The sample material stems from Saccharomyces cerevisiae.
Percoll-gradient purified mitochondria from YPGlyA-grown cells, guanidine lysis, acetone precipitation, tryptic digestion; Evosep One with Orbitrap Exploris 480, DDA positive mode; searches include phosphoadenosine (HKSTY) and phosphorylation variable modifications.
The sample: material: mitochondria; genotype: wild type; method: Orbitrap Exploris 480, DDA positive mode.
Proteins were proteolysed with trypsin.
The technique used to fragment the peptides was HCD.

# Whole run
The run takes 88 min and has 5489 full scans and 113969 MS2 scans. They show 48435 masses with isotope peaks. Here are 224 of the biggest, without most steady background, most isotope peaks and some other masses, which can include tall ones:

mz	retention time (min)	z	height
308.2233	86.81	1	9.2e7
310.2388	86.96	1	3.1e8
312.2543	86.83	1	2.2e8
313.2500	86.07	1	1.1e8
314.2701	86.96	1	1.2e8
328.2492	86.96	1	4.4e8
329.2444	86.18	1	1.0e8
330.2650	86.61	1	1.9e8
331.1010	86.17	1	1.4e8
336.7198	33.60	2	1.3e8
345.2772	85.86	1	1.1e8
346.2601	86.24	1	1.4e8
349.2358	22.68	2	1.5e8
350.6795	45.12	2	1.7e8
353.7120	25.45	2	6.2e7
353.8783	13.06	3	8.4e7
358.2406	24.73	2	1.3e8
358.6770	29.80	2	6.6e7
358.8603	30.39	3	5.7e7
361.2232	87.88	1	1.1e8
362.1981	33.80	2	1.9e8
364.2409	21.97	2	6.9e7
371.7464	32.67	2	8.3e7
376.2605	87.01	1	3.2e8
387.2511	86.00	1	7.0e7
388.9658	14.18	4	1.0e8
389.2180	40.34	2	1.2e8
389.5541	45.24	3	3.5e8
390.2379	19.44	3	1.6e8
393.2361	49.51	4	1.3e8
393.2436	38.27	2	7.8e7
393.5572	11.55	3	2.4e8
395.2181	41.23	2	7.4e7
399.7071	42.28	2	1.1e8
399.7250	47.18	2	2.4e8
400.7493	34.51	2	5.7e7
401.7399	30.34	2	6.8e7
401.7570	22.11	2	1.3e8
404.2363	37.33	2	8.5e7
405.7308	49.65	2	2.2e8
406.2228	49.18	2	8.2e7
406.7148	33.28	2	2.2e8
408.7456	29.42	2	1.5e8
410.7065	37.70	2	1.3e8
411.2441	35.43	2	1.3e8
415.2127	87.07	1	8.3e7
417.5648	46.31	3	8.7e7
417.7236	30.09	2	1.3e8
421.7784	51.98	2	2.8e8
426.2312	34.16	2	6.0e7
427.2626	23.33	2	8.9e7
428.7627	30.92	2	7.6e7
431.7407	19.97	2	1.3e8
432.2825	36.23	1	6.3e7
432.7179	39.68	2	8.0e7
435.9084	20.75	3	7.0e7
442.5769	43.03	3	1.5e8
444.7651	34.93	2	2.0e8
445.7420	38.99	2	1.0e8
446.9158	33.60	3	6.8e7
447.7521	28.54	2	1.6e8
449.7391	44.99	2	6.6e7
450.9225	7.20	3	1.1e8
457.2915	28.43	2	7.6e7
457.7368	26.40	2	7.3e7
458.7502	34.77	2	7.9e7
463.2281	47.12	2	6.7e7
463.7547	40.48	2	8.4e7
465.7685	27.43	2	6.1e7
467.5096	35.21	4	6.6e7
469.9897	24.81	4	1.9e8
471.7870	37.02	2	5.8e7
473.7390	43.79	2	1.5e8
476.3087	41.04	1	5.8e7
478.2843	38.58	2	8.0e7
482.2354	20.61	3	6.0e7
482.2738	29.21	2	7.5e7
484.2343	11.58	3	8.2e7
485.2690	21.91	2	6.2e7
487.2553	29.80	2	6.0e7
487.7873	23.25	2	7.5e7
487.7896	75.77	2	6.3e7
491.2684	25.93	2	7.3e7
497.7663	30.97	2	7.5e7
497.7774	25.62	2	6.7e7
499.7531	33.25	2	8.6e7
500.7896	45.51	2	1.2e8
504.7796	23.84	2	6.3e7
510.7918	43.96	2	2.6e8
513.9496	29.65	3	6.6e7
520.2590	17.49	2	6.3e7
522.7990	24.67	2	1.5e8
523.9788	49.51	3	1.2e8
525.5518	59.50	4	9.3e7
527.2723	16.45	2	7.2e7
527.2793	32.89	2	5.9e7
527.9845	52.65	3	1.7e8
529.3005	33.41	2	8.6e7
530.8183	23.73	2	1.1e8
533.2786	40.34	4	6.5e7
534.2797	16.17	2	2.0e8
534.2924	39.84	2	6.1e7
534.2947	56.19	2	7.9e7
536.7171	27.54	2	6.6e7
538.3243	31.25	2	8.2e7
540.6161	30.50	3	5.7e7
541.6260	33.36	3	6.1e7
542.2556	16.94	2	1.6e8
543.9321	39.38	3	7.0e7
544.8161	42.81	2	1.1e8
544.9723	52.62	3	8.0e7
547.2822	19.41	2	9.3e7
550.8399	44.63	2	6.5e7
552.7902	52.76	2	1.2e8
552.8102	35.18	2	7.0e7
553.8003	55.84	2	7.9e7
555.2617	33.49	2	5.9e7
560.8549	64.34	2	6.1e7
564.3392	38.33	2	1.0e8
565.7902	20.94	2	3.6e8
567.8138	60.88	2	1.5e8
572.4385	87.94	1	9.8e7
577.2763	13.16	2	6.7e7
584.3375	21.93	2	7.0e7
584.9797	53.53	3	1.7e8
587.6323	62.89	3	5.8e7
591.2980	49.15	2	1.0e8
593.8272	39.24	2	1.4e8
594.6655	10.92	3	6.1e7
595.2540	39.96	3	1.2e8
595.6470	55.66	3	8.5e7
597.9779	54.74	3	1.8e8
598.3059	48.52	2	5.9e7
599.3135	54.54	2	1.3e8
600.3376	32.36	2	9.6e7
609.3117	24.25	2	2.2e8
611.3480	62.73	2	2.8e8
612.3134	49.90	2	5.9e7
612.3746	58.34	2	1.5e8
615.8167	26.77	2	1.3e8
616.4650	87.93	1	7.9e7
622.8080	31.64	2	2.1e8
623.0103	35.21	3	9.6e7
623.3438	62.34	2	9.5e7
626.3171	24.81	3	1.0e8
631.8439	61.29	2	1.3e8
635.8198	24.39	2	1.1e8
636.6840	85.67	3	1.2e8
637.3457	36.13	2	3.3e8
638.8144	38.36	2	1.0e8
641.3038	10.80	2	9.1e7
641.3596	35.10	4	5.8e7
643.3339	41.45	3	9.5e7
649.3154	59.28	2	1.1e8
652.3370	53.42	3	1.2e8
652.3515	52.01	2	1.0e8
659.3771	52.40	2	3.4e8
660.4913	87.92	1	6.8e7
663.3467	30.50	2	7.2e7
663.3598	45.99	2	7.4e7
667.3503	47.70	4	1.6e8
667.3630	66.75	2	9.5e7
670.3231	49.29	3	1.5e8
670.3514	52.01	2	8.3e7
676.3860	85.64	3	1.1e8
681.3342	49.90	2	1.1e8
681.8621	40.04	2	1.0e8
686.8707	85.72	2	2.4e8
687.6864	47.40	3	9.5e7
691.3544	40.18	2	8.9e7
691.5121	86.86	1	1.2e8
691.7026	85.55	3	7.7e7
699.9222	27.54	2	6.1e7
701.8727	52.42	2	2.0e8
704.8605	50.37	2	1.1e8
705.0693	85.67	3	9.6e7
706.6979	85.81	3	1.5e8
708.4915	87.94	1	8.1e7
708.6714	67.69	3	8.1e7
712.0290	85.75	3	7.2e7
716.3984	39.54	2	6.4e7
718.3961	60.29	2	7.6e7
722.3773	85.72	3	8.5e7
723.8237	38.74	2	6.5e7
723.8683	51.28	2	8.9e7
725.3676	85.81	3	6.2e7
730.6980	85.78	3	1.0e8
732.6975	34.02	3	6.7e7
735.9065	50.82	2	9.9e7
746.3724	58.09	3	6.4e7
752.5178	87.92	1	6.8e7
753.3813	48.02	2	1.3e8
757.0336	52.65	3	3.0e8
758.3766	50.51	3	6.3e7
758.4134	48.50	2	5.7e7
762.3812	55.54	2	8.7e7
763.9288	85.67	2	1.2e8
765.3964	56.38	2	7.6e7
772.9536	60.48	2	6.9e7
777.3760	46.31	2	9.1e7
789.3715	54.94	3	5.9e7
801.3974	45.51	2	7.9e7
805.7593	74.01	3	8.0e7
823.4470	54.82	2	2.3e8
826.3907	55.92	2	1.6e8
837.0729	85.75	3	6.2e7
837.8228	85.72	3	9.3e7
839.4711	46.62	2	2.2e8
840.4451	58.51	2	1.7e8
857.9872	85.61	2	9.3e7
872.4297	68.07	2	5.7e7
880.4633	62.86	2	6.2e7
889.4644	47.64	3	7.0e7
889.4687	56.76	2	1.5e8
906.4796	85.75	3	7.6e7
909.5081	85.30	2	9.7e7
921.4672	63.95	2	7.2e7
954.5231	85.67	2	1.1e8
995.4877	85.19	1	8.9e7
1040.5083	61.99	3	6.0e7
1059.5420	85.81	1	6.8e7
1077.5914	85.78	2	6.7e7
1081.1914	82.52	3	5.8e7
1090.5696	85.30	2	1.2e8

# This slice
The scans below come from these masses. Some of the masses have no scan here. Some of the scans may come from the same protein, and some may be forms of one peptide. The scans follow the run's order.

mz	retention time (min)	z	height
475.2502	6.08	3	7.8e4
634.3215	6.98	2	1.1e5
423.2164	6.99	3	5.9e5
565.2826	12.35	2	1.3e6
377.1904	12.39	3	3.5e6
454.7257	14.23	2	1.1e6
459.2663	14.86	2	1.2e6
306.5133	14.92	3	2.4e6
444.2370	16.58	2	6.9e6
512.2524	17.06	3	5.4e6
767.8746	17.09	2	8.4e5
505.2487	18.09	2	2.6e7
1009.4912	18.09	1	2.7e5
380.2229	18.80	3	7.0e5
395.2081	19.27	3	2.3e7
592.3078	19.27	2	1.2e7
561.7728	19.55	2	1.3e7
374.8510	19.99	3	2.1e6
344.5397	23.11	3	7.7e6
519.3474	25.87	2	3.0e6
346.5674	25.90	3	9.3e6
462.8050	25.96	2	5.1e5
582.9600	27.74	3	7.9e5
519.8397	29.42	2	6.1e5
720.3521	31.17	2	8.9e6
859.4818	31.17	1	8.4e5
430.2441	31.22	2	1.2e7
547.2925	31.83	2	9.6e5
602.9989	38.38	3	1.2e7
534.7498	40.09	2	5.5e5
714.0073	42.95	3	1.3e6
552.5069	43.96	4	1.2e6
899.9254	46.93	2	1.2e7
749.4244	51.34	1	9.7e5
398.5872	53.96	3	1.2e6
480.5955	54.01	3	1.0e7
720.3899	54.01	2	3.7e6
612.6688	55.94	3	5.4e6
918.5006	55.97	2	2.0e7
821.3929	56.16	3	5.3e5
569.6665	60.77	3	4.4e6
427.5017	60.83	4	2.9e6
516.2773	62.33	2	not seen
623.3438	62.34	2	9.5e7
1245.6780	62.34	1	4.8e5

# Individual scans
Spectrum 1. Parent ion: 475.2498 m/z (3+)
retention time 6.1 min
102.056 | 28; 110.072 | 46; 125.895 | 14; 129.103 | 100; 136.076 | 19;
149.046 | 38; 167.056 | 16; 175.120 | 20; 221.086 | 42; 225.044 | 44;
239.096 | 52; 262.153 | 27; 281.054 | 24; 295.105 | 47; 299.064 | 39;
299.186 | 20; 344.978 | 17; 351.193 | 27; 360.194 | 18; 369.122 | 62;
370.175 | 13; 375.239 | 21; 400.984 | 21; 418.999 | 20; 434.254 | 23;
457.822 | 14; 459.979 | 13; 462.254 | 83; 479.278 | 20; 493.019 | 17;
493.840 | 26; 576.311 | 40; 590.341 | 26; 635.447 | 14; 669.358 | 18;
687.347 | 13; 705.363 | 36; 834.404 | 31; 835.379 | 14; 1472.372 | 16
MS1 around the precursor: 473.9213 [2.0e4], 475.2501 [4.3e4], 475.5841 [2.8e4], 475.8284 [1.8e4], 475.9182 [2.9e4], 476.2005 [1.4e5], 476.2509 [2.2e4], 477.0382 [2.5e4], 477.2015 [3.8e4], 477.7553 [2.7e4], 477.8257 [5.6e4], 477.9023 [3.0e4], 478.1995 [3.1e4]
Peak annotations:
  175.120 y1 +R
  262.153 y2 +S
  375.239 y3 +I
  576.311 y5 +NS
  705.363 y6 +E
  834.404 y7 +E
  299.186 b3 +RAA
  462.254 b4 +Y
  590.341 b5 +K
  360.194 b6++ +E
  687.347 y6-H2O
  351.193 b6-H2O++
  434.254 a4
  102.056 imm(E)
  136.076 imm(Y)
Putative peptide: RAAYKEENSISR
Confidence in the match: 0.99
Other candidates: nothing close

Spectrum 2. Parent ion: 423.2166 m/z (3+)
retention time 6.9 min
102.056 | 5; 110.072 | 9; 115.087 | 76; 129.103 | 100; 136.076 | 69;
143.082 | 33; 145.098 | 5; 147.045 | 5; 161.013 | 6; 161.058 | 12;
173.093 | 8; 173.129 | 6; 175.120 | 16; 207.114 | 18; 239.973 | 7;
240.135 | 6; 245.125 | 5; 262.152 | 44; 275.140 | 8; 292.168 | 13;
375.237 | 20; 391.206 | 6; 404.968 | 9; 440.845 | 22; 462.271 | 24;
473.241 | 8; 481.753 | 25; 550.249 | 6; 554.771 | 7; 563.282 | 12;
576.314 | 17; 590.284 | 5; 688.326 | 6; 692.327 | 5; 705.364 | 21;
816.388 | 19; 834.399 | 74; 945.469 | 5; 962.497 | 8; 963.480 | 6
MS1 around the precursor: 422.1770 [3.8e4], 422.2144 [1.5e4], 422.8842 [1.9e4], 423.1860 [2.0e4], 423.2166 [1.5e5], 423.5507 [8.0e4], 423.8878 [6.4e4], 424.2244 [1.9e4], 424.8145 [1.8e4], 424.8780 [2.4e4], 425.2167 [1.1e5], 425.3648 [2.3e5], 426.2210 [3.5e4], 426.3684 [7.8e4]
Compared with scan 1, the neutral mass is about 156.10 Da lighter. The peaks in common include scan 1's y1, y2, y3, y5, y6 and y7. Moved by the same mass: that scan's b3 to 143.082 (b2 here).
Peak annotations:
  175.120 y1 +R
  262.152 y2 +S
  375.237 y3 +I
  462.271 y4 +S
  576.314 y5 +N
  705.364 y6 +E
  834.399 y7 +E
  962.497 y8 +K
  481.753 y8++
  143.082 b2 +AA
  563.282 b5 +YKE
  692.327 b6 +E
  245.125 y2-NH3
  688.326 y6-NH3
  816.388 y7-H2O
  945.469 y8-NH3
  473.241 y8-NH3++
  554.771 y9-NH3++
  590.284 y10-NH3++
  115.087 a2
  292.168 YK internal
  102.056 imm(E)
  136.076 imm(Y)
Putative peptide: AAYKEENSISR
Confidence in the match: 0.99
Other candidates: nothing close

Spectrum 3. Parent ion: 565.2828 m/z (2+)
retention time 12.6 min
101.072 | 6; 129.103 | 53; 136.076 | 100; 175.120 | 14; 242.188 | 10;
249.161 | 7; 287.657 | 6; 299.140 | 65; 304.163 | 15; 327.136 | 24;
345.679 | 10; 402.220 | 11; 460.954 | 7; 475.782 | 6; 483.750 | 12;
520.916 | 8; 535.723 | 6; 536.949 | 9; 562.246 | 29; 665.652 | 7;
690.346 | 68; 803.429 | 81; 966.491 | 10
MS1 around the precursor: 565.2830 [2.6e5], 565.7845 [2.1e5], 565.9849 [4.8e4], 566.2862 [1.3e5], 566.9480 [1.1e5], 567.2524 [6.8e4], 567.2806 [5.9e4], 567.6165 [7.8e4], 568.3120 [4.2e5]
Peak annotations:
  175.120 y1 +R
  304.163 y2 +E
  562.246 y4 +EE
  690.346 y5 +K
  345.679 y5++
  803.429 y6 +L
  402.220 y6++
  966.491 y7 +Y
  483.750 y7++
  327.136 b2 +YY
  299.140 a2
  242.188 LK internal
  136.076 imm(Y)
Putative peptide: YYLKEEER
Confidence in the match: 0.99
Other candidates: nothing close

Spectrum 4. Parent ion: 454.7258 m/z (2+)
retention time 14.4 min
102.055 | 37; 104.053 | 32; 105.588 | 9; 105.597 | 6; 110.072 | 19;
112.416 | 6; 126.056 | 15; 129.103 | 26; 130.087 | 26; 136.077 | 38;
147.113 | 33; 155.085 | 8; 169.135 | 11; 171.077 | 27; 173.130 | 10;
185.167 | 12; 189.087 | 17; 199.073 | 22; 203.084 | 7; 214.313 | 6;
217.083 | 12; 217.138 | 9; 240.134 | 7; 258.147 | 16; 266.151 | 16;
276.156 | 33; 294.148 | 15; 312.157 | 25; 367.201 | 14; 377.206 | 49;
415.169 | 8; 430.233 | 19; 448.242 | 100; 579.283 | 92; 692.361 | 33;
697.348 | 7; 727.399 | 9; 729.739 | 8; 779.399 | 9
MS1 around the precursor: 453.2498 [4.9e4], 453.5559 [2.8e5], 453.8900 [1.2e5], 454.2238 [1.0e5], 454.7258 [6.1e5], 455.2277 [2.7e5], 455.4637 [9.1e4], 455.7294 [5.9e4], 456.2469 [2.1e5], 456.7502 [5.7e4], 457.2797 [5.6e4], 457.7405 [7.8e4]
Peak annotations:
  147.113 y1 +K
  276.156 y2 +E
  377.206 y3 +T
  448.242 y4 +A
  579.283 y5 +M
  692.361 y6 +L
  779.399 y7 +S
  217.083 b2 +ES
  129.103 y1-H2O
  130.087 y1-NH3
  258.147 y2-H2O
  430.233 y4-H2O
  199.073 b2-H2O
  312.157 b3-H2O
  102.055 a1
  189.087 a2
  203.084 MA internal
  104.053 imm(M)
Putative peptide: ESLMATEK
Confidence in the match: 0.99
Other candidates: nothing close

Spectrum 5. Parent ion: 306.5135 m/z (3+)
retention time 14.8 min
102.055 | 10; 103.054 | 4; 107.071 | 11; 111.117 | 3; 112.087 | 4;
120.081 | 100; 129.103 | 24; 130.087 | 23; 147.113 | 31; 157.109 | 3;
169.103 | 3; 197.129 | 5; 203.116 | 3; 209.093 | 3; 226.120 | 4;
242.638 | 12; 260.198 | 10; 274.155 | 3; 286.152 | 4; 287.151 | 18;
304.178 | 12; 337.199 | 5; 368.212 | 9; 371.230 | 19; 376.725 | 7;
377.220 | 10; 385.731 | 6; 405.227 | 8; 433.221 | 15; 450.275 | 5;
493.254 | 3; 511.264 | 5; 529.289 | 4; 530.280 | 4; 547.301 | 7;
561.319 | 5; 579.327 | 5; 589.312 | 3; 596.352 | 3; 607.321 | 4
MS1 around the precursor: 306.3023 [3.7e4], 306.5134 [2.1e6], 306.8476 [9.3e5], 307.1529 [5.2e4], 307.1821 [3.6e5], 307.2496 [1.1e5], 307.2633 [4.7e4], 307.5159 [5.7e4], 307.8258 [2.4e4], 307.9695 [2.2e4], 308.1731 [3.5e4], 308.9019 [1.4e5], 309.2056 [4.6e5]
Peak annotations:
  147.113 y1 +K
  260.198 y2 +I
  385.731 y6++
  304.178 b2 +FR
  433.221 b3 +E
  129.103 y1-H2O
  130.087 y1-NH3
  371.230 y3-NH3
  376.725 y6-H2O++
  377.220 y6-NH3++
  287.151 b2-NH3
  405.227 a3
  226.120 PQ internal
  286.152 RE internal
  511.264 REPQ internal
  102.055 imm(E)
  112.087 imm(R-NH3)
  120.081 imm(F)
Putative peptide: FREPQIK
Confidence in the match: 0.99
Other candidates: nothing close

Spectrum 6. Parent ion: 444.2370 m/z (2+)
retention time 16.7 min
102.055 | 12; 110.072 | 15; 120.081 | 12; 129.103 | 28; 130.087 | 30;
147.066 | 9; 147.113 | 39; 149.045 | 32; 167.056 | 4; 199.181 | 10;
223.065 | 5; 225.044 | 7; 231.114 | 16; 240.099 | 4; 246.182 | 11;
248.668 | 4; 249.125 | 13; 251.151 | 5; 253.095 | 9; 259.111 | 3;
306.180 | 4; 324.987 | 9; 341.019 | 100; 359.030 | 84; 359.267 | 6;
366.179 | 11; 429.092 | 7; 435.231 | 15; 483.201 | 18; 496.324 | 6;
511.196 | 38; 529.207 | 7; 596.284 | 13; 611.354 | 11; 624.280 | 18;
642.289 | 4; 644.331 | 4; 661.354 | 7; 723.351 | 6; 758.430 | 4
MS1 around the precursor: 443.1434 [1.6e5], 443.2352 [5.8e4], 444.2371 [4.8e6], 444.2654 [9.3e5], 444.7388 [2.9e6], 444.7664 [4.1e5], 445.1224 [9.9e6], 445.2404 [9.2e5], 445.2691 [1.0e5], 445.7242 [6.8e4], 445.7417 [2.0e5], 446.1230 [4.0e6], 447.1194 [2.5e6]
Peak annotations:
  147.113 y1 +K
  246.182 y2 +V
  359.267 y3 +I
  496.324 y4 +H
  248.668 y4++
  611.354 y5 +D
  306.180 y5++
  758.430 y6 +F
  529.207 b4
  642.289 b5 +I
  129.103 y1-H2O
  130.087 y1-NH3
  259.111 b2-H2O
  511.196 b4-H2O
  624.280 b5-H2O
  723.351 b6-H2O
  102.055 a1
  249.125 a2
  435.231 parent-H2O++
  251.151 HI internal
  253.095 DH internal
  366.179 DHI internal
  110.072 imm(H)
  120.081 imm(F)
Putative peptide: EFDHIVK
Confidence in the match: 0.99
Other candidates: nothing close

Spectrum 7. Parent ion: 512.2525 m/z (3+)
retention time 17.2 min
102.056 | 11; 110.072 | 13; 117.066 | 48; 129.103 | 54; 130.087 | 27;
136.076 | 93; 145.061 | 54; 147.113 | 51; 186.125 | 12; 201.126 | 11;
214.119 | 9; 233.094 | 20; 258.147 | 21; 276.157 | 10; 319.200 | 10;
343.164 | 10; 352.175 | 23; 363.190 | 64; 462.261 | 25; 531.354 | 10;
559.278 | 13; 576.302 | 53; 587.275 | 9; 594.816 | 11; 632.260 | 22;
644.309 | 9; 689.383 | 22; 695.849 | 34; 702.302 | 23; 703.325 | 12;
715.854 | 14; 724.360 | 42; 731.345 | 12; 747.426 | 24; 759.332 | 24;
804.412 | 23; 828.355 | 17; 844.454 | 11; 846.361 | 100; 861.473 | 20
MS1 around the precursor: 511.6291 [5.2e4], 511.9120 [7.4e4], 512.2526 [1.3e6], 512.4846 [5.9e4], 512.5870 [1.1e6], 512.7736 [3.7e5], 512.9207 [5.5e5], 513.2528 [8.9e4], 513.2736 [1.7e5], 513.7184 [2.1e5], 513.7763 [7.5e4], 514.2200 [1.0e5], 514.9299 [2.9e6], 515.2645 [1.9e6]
Peak annotations:
  147.113 y1 +K
  276.157 y2 +E
  363.190 y3 +S
  462.261 y4 +V
  576.302 y5 +N
  689.383 y6 +I
  804.412 y7 +D
  594.816 y10++ +REV
  695.849 y12++ +SD
  724.360 y13++ +G
  145.061 b2 +SG
  632.260 b6
  731.345 b7 +V
  846.361 b8 +D
  129.103 y1-H2O
  130.087 y1-NH3
  258.147 y2-H2O
  559.278 y5-NH3
  715.854 y13-NH3++
  828.355 b8-H2O
  117.066 a2
  186.125 NV-CO internal
  214.119 NV internal
  343.164 DIN internal
  102.056 imm(E)
Putative peptide: SGSDREVDINVSEK
Confidence in the match: 0.99
Other candidates: nothing close

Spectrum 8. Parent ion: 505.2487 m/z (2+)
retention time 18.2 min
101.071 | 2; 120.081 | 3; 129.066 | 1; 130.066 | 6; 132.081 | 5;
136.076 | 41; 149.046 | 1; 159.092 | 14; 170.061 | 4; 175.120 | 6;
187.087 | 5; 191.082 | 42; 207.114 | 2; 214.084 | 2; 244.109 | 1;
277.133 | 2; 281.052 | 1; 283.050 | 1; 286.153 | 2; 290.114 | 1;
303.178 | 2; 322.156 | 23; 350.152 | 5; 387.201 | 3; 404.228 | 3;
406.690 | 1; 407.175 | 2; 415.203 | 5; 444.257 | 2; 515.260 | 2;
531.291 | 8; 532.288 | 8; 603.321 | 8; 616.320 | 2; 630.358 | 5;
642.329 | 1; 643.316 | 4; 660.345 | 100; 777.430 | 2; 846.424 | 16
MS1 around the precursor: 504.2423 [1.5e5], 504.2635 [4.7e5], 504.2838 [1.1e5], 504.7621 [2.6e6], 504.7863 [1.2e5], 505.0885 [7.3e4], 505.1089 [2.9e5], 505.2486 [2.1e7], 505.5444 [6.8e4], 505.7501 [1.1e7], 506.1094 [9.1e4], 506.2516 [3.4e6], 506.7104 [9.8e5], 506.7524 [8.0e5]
Peak annotations:
  175.120 y1 +R
  303.178 y2 +Q
  404.228 y3 +T
  532.288 y4 +Q
  603.321 y5 +A
  660.345 y6 +G
  846.424 y7 +W
  350.152 b2 +YW
  407.175 b3 +G
  286.153 y2-NH3
  387.201 y3-NH3
  515.260 y4-NH3
  642.329 y6-H2O
  643.316 y6-NH3
  415.203 y7-NH3++
  322.156 a2
  129.066 GA internal
  244.109 WG internal
  101.071 imm(Q)
  136.076 imm(Y)
  159.092 imm(W)
Putative peptide: YWGAQTQR
Confidence in the match: 0.99
Other candidates: nothing close
Probable second peptide in the scan: GSSFVSPATR (2+, m/z 504.76): y4 444.257, y5 531.291, y6 630.358, y7 777.430

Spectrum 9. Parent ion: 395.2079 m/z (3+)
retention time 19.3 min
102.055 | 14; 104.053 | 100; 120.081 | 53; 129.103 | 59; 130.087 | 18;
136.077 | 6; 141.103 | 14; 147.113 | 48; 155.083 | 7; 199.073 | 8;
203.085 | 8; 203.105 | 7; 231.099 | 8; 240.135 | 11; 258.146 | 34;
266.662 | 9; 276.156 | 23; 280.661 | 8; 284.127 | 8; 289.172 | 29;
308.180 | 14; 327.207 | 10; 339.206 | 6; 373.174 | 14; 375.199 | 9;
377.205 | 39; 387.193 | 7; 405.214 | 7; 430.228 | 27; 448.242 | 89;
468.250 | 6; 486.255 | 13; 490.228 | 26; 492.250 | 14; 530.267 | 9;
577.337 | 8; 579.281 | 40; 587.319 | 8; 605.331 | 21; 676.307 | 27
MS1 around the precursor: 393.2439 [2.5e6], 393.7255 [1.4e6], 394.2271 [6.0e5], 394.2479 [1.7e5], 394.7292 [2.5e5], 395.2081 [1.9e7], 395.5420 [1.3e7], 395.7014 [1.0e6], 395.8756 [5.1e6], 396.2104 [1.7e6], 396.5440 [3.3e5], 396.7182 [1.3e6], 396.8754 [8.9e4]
Compared with scan 4, the neutral mass is about 275.16 Da heavier. Shared peaks include scan 4's y1, y2, y3, y4 and y5. Moved by the same mass: scan 4's b2 to 492.250 (b4 here).
Peak annotations:
  147.113 y1 +K
  276.156 y2 +E
  377.205 y3 +T
  448.242 y4 +A
  579.281 y5 +M
  405.214 b3 +FKE
  492.250 b4 +S
  605.331 b5 +L
  129.103 y1-H2O
  130.087 y1-NH3
  258.146 y2-H2O
  430.228 y4-H2O
  587.319 b5-H2O
  577.337 a5
  203.085 MA internal
  203.105 TE-CO internal
  231.099 TE internal
  102.055 imm(E)
  104.053 imm(M)
  120.081 imm(F)
Putative peptide: FKESLMATEK
Confidence in the match: 0.99
Other candidates: nothing close

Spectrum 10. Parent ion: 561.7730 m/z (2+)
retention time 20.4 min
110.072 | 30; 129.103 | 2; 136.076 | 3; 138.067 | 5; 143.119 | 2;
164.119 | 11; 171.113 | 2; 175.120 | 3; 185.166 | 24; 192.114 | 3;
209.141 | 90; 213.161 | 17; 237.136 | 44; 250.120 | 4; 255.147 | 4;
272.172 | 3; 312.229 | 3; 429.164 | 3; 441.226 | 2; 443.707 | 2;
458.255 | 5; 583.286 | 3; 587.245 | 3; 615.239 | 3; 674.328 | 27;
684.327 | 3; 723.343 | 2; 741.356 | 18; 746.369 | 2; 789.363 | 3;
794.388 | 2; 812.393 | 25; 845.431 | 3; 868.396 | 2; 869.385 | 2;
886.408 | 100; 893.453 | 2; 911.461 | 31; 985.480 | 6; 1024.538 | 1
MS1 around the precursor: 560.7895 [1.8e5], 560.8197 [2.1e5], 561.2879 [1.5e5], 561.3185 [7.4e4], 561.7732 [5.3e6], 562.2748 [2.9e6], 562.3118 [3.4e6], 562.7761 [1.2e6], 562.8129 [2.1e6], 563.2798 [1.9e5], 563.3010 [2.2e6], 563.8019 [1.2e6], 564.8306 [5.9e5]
Peak annotations:
  175.120 y1 +R
  272.172 y2 +P
  458.255 y3 +W
  674.328 y5 +SE
  789.363 y6 +D
  886.408 y7 +P
  443.707 y7++
  985.480 y8 +V
  237.136 b2 +HV
  255.147 y2-NH3
  441.226 y3-NH3
  868.396 y7-H2O
  869.385 y7-NH3
  209.141 a2
  429.164 PDSE internal
  615.239 PDSEW internal
  110.072 imm(H)
Putative peptide: HVPDSEWPR
Confidence in the match: 0.99
Other candidates: nothing close

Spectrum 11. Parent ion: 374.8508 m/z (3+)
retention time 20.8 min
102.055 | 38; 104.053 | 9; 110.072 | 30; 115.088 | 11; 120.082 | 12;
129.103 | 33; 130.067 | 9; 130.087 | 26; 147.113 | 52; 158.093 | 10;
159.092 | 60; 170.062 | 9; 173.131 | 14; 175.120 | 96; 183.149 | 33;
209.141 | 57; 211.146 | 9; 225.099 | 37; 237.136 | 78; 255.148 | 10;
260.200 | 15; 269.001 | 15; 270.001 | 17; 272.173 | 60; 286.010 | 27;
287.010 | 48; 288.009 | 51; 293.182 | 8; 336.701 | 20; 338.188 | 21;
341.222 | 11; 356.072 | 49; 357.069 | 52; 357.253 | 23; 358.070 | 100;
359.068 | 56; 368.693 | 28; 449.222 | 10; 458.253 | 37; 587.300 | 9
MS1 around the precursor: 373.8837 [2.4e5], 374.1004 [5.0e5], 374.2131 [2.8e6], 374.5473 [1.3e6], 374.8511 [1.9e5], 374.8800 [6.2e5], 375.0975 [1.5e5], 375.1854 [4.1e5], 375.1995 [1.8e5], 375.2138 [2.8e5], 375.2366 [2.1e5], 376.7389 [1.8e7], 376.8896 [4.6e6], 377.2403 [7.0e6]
Same neutral mass as scan 10, in a different charge state and at about the same time. Recurring here: that scan's b2, y1, y2 and y3.
Peak annotations:
  175.120 y1 +R
  272.173 y2 +P
  458.253 y3 +W
  587.300 y4 +E
  237.136 b2 +HV
  449.222 b4 +PD
  158.093 y1-NH3
  255.148 y2-NH3
  209.141 a2
  102.055 imm(E)
  110.072 imm(H)
  159.092 imm(W)
Putative peptide: HVPDSEWPR
Confidence in the match: 0.99
Other candidates: nothing close

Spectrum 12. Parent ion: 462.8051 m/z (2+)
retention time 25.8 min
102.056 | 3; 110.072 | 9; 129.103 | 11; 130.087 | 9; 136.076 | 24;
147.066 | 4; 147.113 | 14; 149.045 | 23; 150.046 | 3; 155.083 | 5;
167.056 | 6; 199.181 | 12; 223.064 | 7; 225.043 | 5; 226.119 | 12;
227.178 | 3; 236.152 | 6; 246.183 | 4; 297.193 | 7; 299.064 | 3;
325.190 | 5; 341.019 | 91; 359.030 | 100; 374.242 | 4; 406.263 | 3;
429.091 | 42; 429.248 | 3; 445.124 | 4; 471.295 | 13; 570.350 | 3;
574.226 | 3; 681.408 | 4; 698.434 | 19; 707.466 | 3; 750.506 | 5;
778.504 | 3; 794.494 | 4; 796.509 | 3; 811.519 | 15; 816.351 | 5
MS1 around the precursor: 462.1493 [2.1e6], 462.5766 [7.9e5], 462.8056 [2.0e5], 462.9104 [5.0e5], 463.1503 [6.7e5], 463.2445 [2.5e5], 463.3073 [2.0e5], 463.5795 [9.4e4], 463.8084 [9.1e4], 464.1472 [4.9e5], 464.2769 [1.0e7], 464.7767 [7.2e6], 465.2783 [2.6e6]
Peak annotations:
  147.113 y1 +K
  429.248 y4 +PNA
  698.434 y6 +LR
  811.519 y7 +L
  406.263 y7++
  227.178 b2 +IL
  707.466 b6
  778.504 b7 +A
  129.103 y1-H2O
  130.087 y1-NH3
  681.408 y6-NH3
  794.494 y7-NH3
  199.181 a2
  750.506 a7
Putative peptide: ILLRPNAK
Confidence in the match: 0.99
Other candidates: nothing close

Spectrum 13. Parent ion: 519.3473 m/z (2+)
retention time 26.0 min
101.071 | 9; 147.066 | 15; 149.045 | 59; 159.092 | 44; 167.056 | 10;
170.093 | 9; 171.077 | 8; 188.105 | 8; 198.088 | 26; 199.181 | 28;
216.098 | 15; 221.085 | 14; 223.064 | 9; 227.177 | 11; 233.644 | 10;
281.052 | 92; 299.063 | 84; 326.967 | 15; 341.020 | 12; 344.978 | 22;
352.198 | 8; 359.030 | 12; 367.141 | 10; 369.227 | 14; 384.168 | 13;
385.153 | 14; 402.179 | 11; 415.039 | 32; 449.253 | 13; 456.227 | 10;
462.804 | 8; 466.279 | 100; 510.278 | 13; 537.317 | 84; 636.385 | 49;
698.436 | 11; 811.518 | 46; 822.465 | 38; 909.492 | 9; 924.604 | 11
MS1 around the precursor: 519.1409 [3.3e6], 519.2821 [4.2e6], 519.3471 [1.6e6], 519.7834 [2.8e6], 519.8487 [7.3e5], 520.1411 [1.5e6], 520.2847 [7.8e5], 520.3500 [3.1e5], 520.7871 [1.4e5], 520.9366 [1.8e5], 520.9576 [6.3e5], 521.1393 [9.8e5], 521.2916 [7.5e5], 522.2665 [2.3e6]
Compared with scan 12, this peptide measures about 113.08 Da heavier. Recurring here: that scan's b2, y6 and y7. Moved by the same mass, divided by the ion's charge: scan 12's y7++ to 462.804 (y8++ here).
Peak annotations:
  698.436 y6
  811.518 y7 +L
  924.604 y8 +I
  462.804 y8++
  227.177 b2 +II
  199.181 a2
Putative peptide: IILLRPNAK
Confidence in the match: 0.90
Other candidates: nothing close

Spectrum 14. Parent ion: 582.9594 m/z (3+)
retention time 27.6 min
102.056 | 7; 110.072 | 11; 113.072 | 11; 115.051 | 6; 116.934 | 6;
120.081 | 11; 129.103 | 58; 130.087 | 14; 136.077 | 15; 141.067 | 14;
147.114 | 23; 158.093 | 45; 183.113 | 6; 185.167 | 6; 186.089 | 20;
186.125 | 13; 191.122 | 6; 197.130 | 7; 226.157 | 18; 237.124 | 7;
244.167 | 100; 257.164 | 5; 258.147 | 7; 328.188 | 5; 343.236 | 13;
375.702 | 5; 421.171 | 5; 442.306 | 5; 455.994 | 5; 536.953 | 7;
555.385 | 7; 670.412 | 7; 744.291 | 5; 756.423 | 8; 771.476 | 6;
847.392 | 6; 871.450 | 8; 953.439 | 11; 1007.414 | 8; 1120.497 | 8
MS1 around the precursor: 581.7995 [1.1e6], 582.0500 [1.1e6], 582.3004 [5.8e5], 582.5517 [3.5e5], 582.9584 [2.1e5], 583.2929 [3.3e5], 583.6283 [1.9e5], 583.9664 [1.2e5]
Peak annotations:
  147.114 y1 +K
  244.167 y2 +P
  343.236 y3 +V
  442.306 y4 +V
  555.385 y5 +I
  670.412 y6 +D
  771.476 y7 +T
  186.089 b2 +NA
  129.103 y1-H2O
  130.087 y1-NH3
  226.157 y2-H2O
  158.093 a2
  197.130 VP internal
  258.147 KE internal
  328.188 DIV internal
  102.056 imm(E)
Putative peptide: NATGMKEDETDIVVPK
Confidence in the match: 0.99
Other candidates: nothing close

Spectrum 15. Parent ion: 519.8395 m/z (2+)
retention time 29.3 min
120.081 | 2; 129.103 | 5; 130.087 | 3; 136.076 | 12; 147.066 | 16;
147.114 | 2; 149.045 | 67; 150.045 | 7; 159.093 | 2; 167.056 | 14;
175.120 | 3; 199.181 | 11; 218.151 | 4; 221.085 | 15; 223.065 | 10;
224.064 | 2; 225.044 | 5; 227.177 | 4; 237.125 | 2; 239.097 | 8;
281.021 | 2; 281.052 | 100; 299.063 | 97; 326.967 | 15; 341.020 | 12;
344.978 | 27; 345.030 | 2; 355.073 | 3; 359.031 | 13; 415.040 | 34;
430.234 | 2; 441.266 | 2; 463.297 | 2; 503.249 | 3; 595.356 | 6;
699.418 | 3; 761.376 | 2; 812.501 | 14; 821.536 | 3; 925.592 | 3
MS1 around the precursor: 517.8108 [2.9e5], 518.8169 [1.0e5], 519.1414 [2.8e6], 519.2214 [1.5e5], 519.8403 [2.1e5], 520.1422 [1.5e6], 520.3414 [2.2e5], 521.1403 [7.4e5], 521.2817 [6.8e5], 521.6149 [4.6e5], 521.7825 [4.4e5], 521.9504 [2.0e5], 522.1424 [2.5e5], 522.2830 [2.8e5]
Against scan 13, the neutral mass is about 0.98 Da heavier. The peaks in common include scan 13's b2. Shifted by that mass, divided by the ion's charge: scan 13's y6 to 699.418, y7 to 812.501, y8 to 925.592, y8++ to 463.297.
Peak annotations:
  147.114 y1 +K
  218.151 y2 +A
  430.234 y4 +PN[+0.9840]
  699.418 y6 +LR
  812.501 y7 +L
  925.592 y8 +I
  463.297 y8++
  227.177 b2 +II
  821.536 b7
  129.103 y1-H2O
  130.087 y1-NH3
  199.181 a2
Putative peptide: IILLRPN[+0.9840]AK
Confidence in the match: 0.70
Other candidates: nothing close

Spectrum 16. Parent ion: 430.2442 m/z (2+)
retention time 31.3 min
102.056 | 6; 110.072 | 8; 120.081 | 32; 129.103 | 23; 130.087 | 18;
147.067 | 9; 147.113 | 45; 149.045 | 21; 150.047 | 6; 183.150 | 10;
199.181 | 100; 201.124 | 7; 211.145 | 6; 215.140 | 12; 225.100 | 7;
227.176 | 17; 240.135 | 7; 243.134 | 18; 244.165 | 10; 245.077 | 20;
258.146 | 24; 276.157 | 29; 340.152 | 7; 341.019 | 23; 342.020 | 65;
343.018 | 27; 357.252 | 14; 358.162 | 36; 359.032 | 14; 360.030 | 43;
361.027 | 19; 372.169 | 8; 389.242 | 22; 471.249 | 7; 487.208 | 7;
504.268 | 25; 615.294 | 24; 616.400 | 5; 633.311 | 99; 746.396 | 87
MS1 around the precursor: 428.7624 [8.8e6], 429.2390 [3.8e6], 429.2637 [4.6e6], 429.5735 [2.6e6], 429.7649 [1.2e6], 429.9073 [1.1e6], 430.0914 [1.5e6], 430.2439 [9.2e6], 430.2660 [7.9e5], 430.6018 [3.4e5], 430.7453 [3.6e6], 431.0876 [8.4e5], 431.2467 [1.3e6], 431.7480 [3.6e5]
Peak annotations:
  147.113 y1 +K
  276.157 y2 +E
  389.242 y3 +L
  504.268 y4 +D
  633.311 y5 +E
  746.396 y6 +L
  227.176 b2 +LL
  471.249 b4 +ED
  129.103 y1-H2O
  130.087 y1-NH3
  258.146 y2-H2O
  199.181 a2
  215.140 LE-CO internal
  243.134 LE internal
  245.077 ED internal
  340.152 LED-H2O internal
  358.162 LED internal
  487.208 EDLE internal
  102.056 imm(E)
Putative peptide: LLEDLEK
Confidence in the match: 0.95
Other candidates: nothing close

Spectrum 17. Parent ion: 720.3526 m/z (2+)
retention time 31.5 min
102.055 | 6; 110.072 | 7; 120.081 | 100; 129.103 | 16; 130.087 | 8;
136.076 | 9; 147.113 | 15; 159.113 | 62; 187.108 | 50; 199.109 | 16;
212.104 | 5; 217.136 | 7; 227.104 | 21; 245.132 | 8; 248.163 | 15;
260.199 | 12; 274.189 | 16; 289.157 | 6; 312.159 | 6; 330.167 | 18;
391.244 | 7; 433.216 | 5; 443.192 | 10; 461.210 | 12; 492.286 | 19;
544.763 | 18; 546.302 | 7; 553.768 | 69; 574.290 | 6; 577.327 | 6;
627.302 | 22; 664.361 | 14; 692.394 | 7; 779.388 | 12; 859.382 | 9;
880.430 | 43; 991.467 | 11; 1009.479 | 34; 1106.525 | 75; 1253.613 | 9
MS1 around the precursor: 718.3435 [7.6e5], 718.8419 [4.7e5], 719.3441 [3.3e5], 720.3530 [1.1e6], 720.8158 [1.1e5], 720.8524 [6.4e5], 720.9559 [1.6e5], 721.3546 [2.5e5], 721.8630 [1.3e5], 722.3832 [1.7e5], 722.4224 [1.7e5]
Peak annotations:
  147.113 y1 +K
  248.163 y2 +T
  577.327 y5 +TVE
  664.361 y6 +S
  779.388 y7 +D
  880.430 y8 +T
  1009.479 y9 +E
  1106.525 y10 +P
  553.768 y10++
  1253.613 y11 +F
  627.302 y11++
  187.108 b2 +SV
  129.103 y1-H2O
  130.087 y1-NH3
  991.467 y9-H2O
  544.763 y10-H2O++
  159.113 a2
  199.109 PE-CO internal
  217.136 FP-CO internal
  227.104 PE internal
  245.132 FP internal
  312.159 TVE-H2O internal
  330.167 TVE internal
  102.055 imm(E)
  120.081 imm(F)
Putative peptide: SVFPETDSTVETK
Confidence in the match: 0.99
Other candidates: nothing close

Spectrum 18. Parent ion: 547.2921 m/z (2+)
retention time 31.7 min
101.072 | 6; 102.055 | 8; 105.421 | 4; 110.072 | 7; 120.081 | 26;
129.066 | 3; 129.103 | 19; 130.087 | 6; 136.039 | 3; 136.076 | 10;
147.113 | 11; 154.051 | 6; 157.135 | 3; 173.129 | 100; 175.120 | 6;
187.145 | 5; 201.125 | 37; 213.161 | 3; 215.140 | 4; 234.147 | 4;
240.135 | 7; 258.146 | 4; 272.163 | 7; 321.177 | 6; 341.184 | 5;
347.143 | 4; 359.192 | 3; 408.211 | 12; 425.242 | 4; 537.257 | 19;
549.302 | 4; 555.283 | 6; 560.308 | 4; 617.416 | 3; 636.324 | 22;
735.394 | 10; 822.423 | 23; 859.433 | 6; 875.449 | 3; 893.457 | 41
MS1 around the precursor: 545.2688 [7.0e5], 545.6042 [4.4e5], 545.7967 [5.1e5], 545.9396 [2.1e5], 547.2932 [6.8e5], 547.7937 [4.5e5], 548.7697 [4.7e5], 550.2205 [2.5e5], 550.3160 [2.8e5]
Peak annotations:
  147.113 y1 +K
  234.147 y2 +S
  321.177 y3 +S
  408.211 y4 +S
  537.257 y5 +E
  636.324 y6 +V
  735.394 y7 +V
  822.423 y8 +S
  893.457 y9 +A
  201.125 b2 +SL
  272.163 b3 +A
  359.192 b4 +S
  129.103 y1-H2O
  130.087 y1-NH3
  875.449 y9-H2O
  341.184 b4-H2O
  173.129 a2
  240.135 ASV-H2O internal
  258.146 ASV internal
  102.055 imm(E)
Putative peptide: SLASVVESSSK
Confidence in the match: 0.99
Other candidates: nothing close

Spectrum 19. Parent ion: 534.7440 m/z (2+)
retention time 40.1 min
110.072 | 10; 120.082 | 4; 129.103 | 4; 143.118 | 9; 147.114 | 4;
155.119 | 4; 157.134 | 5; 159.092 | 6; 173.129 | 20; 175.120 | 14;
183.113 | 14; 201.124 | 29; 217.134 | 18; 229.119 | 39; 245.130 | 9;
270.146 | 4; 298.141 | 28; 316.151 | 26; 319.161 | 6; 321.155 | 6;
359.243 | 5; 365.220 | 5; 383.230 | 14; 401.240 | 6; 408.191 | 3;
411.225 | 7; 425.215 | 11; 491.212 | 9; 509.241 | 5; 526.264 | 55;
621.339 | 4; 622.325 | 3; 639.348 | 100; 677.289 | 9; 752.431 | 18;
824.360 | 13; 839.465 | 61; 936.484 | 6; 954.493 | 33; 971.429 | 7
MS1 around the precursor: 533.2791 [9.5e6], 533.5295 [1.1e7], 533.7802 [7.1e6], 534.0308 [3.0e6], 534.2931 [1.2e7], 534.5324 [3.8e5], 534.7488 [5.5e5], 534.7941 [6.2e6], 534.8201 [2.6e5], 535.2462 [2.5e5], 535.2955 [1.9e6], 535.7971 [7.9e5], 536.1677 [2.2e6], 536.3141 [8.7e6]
Peak annotations:
  147.114 y1 +K
  319.161 y3 +GD
  491.212 y5 +GD
  677.289 y6 +W
  824.360 y7 +F
  971.429 y8 +F
  245.130 b2 +PF
  129.103 y1-H2O
  217.134 a2
  120.082 imm(F)
  159.092 imm(W)
Putative peptide: PFFWGDGDK
Confidence in the match: 0.90
Other candidates: nothing close

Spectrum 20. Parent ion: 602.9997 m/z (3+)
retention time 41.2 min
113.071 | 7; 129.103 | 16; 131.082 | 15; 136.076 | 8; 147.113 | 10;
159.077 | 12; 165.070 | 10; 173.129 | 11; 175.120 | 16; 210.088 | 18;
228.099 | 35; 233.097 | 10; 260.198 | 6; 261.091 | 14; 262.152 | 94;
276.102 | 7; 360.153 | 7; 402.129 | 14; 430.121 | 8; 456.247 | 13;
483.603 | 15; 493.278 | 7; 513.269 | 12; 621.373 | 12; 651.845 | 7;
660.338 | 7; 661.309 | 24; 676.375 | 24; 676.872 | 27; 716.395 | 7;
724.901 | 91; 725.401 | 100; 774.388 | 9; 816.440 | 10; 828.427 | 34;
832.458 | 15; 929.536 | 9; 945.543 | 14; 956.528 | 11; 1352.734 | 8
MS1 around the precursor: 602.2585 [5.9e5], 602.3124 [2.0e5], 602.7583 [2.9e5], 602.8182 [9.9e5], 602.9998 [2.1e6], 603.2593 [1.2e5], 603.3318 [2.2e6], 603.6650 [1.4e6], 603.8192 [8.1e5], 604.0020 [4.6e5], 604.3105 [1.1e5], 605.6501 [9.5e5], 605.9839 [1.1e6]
Peak annotations:
  147.113 y1 +K
  513.269 y5
  660.338 y6 +F
  828.427 y8 +PA
  956.528 y9 +K
  159.077 b2 +AS
  456.247 b5 +SLP
  676.375 b14++
  724.901 b15++ +P
  129.103 y1-H2O
  816.440 y16-NH3++
  228.099 b3-H2O
  716.395 b15-NH3++
  131.082 a2
  493.278 PPNAL internal
  621.373 PPNALK internal
  676.872 b14++ isotope
  725.401 b15++ isotope
Putative peptide: ASSLPPNALKPAFGPPDK
Confidence in the match: 0.99
Other candidates: nothing close

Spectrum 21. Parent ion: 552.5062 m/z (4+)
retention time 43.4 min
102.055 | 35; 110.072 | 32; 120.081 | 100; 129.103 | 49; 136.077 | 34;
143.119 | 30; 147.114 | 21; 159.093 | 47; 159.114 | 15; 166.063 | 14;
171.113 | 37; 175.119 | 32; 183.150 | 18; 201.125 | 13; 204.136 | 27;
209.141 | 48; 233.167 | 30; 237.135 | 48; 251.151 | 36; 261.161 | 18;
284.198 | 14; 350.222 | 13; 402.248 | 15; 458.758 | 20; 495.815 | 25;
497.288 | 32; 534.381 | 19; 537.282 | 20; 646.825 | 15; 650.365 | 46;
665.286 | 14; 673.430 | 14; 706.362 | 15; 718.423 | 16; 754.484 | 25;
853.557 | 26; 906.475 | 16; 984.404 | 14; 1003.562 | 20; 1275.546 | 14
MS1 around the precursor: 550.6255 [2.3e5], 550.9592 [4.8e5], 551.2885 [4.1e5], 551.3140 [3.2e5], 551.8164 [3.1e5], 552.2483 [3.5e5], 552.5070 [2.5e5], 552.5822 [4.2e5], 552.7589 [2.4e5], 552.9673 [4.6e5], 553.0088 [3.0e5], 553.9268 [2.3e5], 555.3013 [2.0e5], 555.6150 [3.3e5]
Peak annotations:
  175.119 y1 +R
  402.248 y3 +NI
  237.135 b2 +HV
  665.286 b6
  209.141 a2
  102.055 imm(E)
  110.072 imm(H)
  120.081 imm(F)
  136.077 imm(Y)
  159.093 imm(W)
Putative peptide: HVPDSEWPRDYEFM[+15.9949]NIR
Confidence in the match: 0.90
Other candidates: nothing close

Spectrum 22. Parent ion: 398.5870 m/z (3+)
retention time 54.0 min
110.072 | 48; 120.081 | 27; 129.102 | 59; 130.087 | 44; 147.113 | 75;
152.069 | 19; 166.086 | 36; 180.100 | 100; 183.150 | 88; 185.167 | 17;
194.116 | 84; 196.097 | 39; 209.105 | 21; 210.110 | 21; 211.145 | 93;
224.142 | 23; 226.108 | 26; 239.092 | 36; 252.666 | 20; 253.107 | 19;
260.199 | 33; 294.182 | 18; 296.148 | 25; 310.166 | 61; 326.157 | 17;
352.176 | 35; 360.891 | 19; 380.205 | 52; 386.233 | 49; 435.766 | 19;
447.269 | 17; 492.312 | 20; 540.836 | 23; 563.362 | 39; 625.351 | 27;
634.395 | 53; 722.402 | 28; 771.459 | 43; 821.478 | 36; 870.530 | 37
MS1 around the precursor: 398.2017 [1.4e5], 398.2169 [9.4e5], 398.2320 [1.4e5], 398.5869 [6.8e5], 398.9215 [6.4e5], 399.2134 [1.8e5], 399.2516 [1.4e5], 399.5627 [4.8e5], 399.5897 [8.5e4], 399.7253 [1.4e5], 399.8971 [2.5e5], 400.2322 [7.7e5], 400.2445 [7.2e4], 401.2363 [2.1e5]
Peak annotations:
  147.113 y1 +K
  260.199 y2 +L
  563.362 y5 +FGV
  634.395 y6 +A
  771.459 y7 +H
  386.233 y7++
  870.530 y8 +V
  435.766 y8++
  492.312 y9++ +L
  540.836 y10++ +P
  360.891 y10+++
  211.145 b2 +LP
  129.102 y1-H2O
  130.087 y1-NH3
  183.150 a2
  209.105 HA internal
  110.072 imm(H)
  120.081 imm(F)
Putative peptide: LPLVHAFGVLK
Confidence in the match: 0.99
Other candidates: nothing close

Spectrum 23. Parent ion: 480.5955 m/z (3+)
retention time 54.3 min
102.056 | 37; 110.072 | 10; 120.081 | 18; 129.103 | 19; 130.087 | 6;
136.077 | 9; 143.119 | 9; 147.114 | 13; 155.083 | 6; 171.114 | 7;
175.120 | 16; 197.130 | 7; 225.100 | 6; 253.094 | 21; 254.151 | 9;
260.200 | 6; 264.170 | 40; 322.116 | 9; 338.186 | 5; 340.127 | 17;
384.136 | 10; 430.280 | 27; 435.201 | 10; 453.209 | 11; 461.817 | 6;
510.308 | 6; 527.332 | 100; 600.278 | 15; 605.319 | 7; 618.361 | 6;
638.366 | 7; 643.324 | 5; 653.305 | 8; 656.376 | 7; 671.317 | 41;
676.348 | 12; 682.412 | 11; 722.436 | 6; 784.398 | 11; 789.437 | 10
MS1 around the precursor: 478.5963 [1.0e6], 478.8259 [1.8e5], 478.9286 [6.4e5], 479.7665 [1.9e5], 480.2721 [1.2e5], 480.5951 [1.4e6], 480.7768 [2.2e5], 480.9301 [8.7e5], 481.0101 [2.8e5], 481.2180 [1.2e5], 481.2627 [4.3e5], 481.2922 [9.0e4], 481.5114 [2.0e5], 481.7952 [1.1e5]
Peak annotations:
  175.120 y1 +R
  430.280 y4 +GVV
  527.332 y5 +P
  264.170 y5++
  656.376 y6 +E
  253.094 b2 +DH
  340.127 b3 +S
  453.209 b4 +I
  600.278 b5 +F
  671.317 b6 +A
  784.398 b7 +L
  510.308 y5-NH3
  638.366 y6-H2O
  322.116 b3-H2O
  435.201 b4-H2O
  653.305 b6-H2O
  225.100 a2
  643.324 a6
  155.083 PG internal
  254.151 PGV internal
  338.186 HSI internal
  102.056 imm(E)
  110.072 imm(H)
  120.081 imm(F)
Putative peptide: DHSIFALEPGVVR
Confidence in the match: 0.99
Other candidates: nothing close

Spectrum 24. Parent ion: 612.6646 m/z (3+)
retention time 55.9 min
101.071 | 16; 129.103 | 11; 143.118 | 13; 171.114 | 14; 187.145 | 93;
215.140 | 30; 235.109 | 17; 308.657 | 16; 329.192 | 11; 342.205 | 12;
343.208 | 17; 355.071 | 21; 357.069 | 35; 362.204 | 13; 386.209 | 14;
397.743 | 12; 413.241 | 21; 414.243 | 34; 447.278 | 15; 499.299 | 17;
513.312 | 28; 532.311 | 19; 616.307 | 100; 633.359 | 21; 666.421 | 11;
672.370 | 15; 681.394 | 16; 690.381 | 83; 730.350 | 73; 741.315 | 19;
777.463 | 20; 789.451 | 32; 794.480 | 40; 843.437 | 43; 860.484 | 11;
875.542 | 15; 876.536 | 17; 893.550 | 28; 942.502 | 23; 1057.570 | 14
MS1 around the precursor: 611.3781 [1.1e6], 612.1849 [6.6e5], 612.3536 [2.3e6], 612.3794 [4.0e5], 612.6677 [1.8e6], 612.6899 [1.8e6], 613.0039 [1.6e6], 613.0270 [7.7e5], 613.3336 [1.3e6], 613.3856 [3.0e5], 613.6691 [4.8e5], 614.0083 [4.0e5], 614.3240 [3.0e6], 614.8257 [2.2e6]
Peak annotations:
  362.204 y3 +NTK
  532.311 y5 +GL
  690.381 y7 +GT
  789.451 y8 +V
  860.484 y9 +A
  215.140 b2 +TL
  633.359 b6
  129.103 y1-H2O
  672.370 y7-H2O
  1057.570 y12-H2O
  187.145 a2
  101.071 imm(Q)
Putative peptide: TLSFLAQGGTAVGTGLNTK
Confidence in the match: 0.90
Other candidates: nothing close

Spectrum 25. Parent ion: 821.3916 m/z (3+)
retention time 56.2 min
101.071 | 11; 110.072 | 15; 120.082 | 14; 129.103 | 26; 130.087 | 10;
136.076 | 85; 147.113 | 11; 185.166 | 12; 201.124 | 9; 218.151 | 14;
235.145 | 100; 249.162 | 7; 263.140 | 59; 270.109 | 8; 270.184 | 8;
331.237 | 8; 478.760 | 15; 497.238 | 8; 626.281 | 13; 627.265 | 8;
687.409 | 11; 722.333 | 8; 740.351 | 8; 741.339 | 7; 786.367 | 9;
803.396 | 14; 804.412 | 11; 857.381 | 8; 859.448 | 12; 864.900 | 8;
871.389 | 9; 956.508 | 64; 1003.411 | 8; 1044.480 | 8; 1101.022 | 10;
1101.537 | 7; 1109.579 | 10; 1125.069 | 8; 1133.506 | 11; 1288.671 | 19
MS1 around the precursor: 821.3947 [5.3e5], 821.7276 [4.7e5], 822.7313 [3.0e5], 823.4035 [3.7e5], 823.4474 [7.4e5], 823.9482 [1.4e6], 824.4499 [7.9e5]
Peak annotations:
  147.113 y1 +K
  218.151 y2 +A
  331.237 y3 +I
  687.409 y6 +LNE
  859.448 y8 +GD
  956.508 y9 +P
  478.760 y9++
  864.900 y15++
  263.140 b2 +VY
  1133.506 b10
  129.103 y1-H2O
  130.087 y1-NH3
  201.124 y2-NH3
  722.333 y13-NH3++
  235.145 a2
  270.109 PGD internal
  497.238 PGDLN internal
  626.281 PGDLNE internal
  101.071 imm(Q)
  110.072 imm(H)
  136.076 imm(Y)
Putative peptide: VYLSGDVHMMMNQPGDLNEIAK
Confidence in the match: 0.90
Other candidates: nothing close

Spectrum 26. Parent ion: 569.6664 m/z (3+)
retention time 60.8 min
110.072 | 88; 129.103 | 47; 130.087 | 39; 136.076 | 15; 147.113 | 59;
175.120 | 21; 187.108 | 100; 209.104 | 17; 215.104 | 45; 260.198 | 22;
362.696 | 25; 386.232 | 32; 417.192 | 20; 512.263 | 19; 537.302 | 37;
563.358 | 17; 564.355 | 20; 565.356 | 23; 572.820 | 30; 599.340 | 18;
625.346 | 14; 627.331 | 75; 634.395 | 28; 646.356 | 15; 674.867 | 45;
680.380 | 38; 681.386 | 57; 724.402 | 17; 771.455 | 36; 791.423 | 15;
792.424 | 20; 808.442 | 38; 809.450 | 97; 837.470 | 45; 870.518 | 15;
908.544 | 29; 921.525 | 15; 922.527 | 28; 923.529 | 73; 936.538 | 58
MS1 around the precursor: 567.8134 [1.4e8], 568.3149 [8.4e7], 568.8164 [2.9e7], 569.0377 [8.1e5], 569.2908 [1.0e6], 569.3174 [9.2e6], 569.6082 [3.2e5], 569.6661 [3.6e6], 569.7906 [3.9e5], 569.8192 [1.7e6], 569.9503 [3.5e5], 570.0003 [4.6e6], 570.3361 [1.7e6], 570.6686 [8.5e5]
Against scan 22, the neutral mass is about 513.24 Da heavier. The peaks in common include scan 22's y1, y2, y5, y6, y7, y7++ and y8.
Peak annotations:
  147.113 y1 +K
  260.198 y2 +L
  563.358 y5 +FGV
  634.395 y6 +A
  771.455 y7 +H
  386.232 y7++
  870.518 y8 +V
  417.192 b3 +ERM
  627.331 b5 +PL
  362.696 b6++ +P
  837.470 b7 +L
  936.538 b8 +V
  537.302 b9++ +H
  572.820 b10++ +A
  646.356 b11++ +F
  674.867 b12++ +G
  724.402 b13++ +V
  129.103 y1-H2O
  130.087 y1-NH3
  599.340 a5
  908.544 a8
  209.104 HA internal
  110.072 imm(H)
Putative peptide: ERMPLPLVHAFGVLK
Confidence in the match: 0.99
Other candidates: nothing close

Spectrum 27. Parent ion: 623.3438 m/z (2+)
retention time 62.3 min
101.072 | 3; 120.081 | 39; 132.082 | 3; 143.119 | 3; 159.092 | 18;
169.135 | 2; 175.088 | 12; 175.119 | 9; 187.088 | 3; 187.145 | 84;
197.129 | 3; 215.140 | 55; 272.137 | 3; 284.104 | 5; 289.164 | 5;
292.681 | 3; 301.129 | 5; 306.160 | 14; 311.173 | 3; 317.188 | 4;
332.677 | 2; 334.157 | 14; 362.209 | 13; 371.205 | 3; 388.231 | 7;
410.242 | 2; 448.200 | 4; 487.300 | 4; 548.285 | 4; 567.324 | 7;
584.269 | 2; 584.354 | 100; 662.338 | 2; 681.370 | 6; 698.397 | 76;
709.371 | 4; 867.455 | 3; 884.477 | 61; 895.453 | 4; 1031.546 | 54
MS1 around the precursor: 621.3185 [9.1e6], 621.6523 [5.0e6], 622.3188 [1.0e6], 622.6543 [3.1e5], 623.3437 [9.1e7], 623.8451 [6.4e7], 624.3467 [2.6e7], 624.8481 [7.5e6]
Peak annotations:
  175.119 y1 +R
  289.164 y2 +N
  388.231 y3 +V
  487.300 y4 +V
  584.354 y5 +P
  292.681 y5++
  698.397 y6 +N
  884.477 y7 +W
  1031.546 y8 +F
  215.140 b2 +TL
  362.209 b3 +F
  548.285 b4 +W
  662.338 b5 +N
  272.137 y2-NH3
  371.205 y3-NH3
  567.324 y5-NH3
  681.370 y6-NH3
  867.455 y7-NH3
  197.129 b2-H2O
  187.145 a2
  301.129 WN internal
  306.160 FW-CO internal
  311.173 NPV internal
  334.157 FW internal
  410.242 NPVV internal
  448.200 FWN internal
  120.081 imm(F)
  159.092 imm(W)
Putative peptide: TLFWNPVVNR
Confidence in the match: 0.99
Other candidates: nothing close

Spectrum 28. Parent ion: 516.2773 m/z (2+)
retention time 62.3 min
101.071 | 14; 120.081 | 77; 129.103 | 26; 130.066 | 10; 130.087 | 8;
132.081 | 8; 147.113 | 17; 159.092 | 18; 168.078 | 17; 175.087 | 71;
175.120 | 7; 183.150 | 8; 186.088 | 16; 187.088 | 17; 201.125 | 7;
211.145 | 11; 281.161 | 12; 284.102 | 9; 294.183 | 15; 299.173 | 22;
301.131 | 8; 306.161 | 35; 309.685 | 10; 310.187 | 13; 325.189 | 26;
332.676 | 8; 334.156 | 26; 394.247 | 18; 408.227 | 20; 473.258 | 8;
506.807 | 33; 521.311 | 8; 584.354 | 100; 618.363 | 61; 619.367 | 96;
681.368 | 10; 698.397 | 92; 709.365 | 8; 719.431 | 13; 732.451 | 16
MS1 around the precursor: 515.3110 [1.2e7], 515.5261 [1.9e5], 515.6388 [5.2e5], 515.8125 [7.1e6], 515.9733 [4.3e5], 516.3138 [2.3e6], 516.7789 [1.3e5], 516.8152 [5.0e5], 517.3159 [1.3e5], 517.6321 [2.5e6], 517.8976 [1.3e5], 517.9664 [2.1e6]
Peak annotations:
  175.120 y1 +R
  584.354 y5
  698.397 y6 +N
  334.156 b2 +FW
  681.368 y6-NH3
  306.161 a2
  120.081 imm(F)
  159.092 imm(W)
Putative peptide: FWNPVVNR
Confidence in the match: 0.45
Other candidates: nothing close

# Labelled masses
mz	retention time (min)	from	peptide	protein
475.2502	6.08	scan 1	RAAYKEENSISR	MRP7
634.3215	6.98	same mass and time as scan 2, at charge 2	AAYKEENSISR	MRP7
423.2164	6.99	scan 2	AAYKEENSISR	MRP7
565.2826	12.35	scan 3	YYLKEEER	MRP7
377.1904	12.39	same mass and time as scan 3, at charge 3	YYLKEEER	MRP7
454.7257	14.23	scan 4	ESLMATEK	COX13
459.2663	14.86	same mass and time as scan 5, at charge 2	FREPQIK	MRP20
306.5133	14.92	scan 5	FREPQIK	MRP20
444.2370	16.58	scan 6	EFDHIVK	FUM1
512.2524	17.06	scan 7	SGSDREVDINVSEK	MRP20
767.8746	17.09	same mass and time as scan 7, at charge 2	SGSDREVDINVSEK	MRP20
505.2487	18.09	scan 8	YWGAQTQR	FUM1
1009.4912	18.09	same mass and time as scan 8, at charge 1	YWGAQTQR	FUM1
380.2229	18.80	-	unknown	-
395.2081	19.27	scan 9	FKESLMATEK	COX13
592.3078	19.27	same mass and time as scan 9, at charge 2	FKESLMATEK	COX13
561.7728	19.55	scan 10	HVPDSEWPR	COX13
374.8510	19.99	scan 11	HVPDSEWPR	COX13
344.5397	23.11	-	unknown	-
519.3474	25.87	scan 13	IILLRPNAK	MRP20
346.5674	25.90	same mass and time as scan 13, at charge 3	IILLRPNAK	MRP20
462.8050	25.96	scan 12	ILLRPNAK	MRP20
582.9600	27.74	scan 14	NATGMKEDETDIVVPK	INA22
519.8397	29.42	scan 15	IILLRPN[+0.9840]AK (uncertain)	MRP20, if the peptide is right
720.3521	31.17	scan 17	SVFPETDSTVETK	MRP7
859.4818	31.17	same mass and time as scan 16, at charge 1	LLEDLEK	MRP7 (or a close relative)
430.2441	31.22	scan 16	LLEDLEK	MRP7 (or a close relative)
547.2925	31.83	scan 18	SLASVVESSSK	MRP20
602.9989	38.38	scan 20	ASSLPPNALKPAFGPPDK	COX13
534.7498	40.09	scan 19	PFFWGDGDK	COX13
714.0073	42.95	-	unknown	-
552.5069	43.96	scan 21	HVPDSEWPRDYEFM[+15.9949]NIR	COX13
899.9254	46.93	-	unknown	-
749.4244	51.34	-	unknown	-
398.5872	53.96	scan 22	LPLVHAFGVLK	FUM1
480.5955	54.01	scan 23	DHSIFALEPGVVR	MRP7
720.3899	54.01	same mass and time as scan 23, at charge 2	DHSIFALEPGVVR	MRP7
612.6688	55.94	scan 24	TLSFLAQGGTAVGTGLNTK	FUM1
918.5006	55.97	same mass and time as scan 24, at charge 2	TLSFLAQGGTAVGTGLNTK	FUM1
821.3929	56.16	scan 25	VYLSGDVHMMMNQPGDLNEIAK	INA22
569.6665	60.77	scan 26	ERMPLPLVHAFGVLK	FUM1
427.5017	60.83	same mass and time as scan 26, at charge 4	ERMPLPLVHAFGVLK	FUM1
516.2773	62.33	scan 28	FWNPVVNR (only a guess)	COX13, if the peptide is right
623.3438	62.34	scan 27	TLFWNPVVNR	COX13
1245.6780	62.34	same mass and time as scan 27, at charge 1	TLFWNPVVNR	COX13

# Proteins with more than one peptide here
- Scans 1, 2, 3, 16, 17 and 23: 6 peptides of Large ribosomal subunit protein bL27m (MRP7, P12687). These scans cover residues 82-94, 138-149, 220-227, 282-288 and 327-339 of its 371 residues. 1 of the peptides could also come from a close relative.
- Scans 4, 9, 10, 11, 19, 20, 21 and 27: 7 peptides of Cytochrome c oxidase subunit 13, mitochondrial (COX13, P32799). These scans cover residues 10-27, 33-42, 86-102 and 105-123 of its 129 residues. Scan 28 may belong here too.
- Scans 5, 7, 12, 13 and 18: 5 peptides of Large ribosomal subunit protein uL23m (MRP20, P32387). These scans cover residues 33-43, 48-61, 91-99 and 152-158 of its 263 residues. Scan 15 may belong here too.
- Scans 6, 8, 22, 24 and 26: 5 peptides of Fumarate hydratase, mitochondrial (FUM1, P08417). These scans cover residues 45-52, 64-78, 202-208 and 246-264 of its 488 residues.
- Scans 14 and 25: 2 peptides of Inner membrane assembly complex subunit 22 (INA22, P40576). These scans cover residues 117-132 and 186-207 of its 216 residues.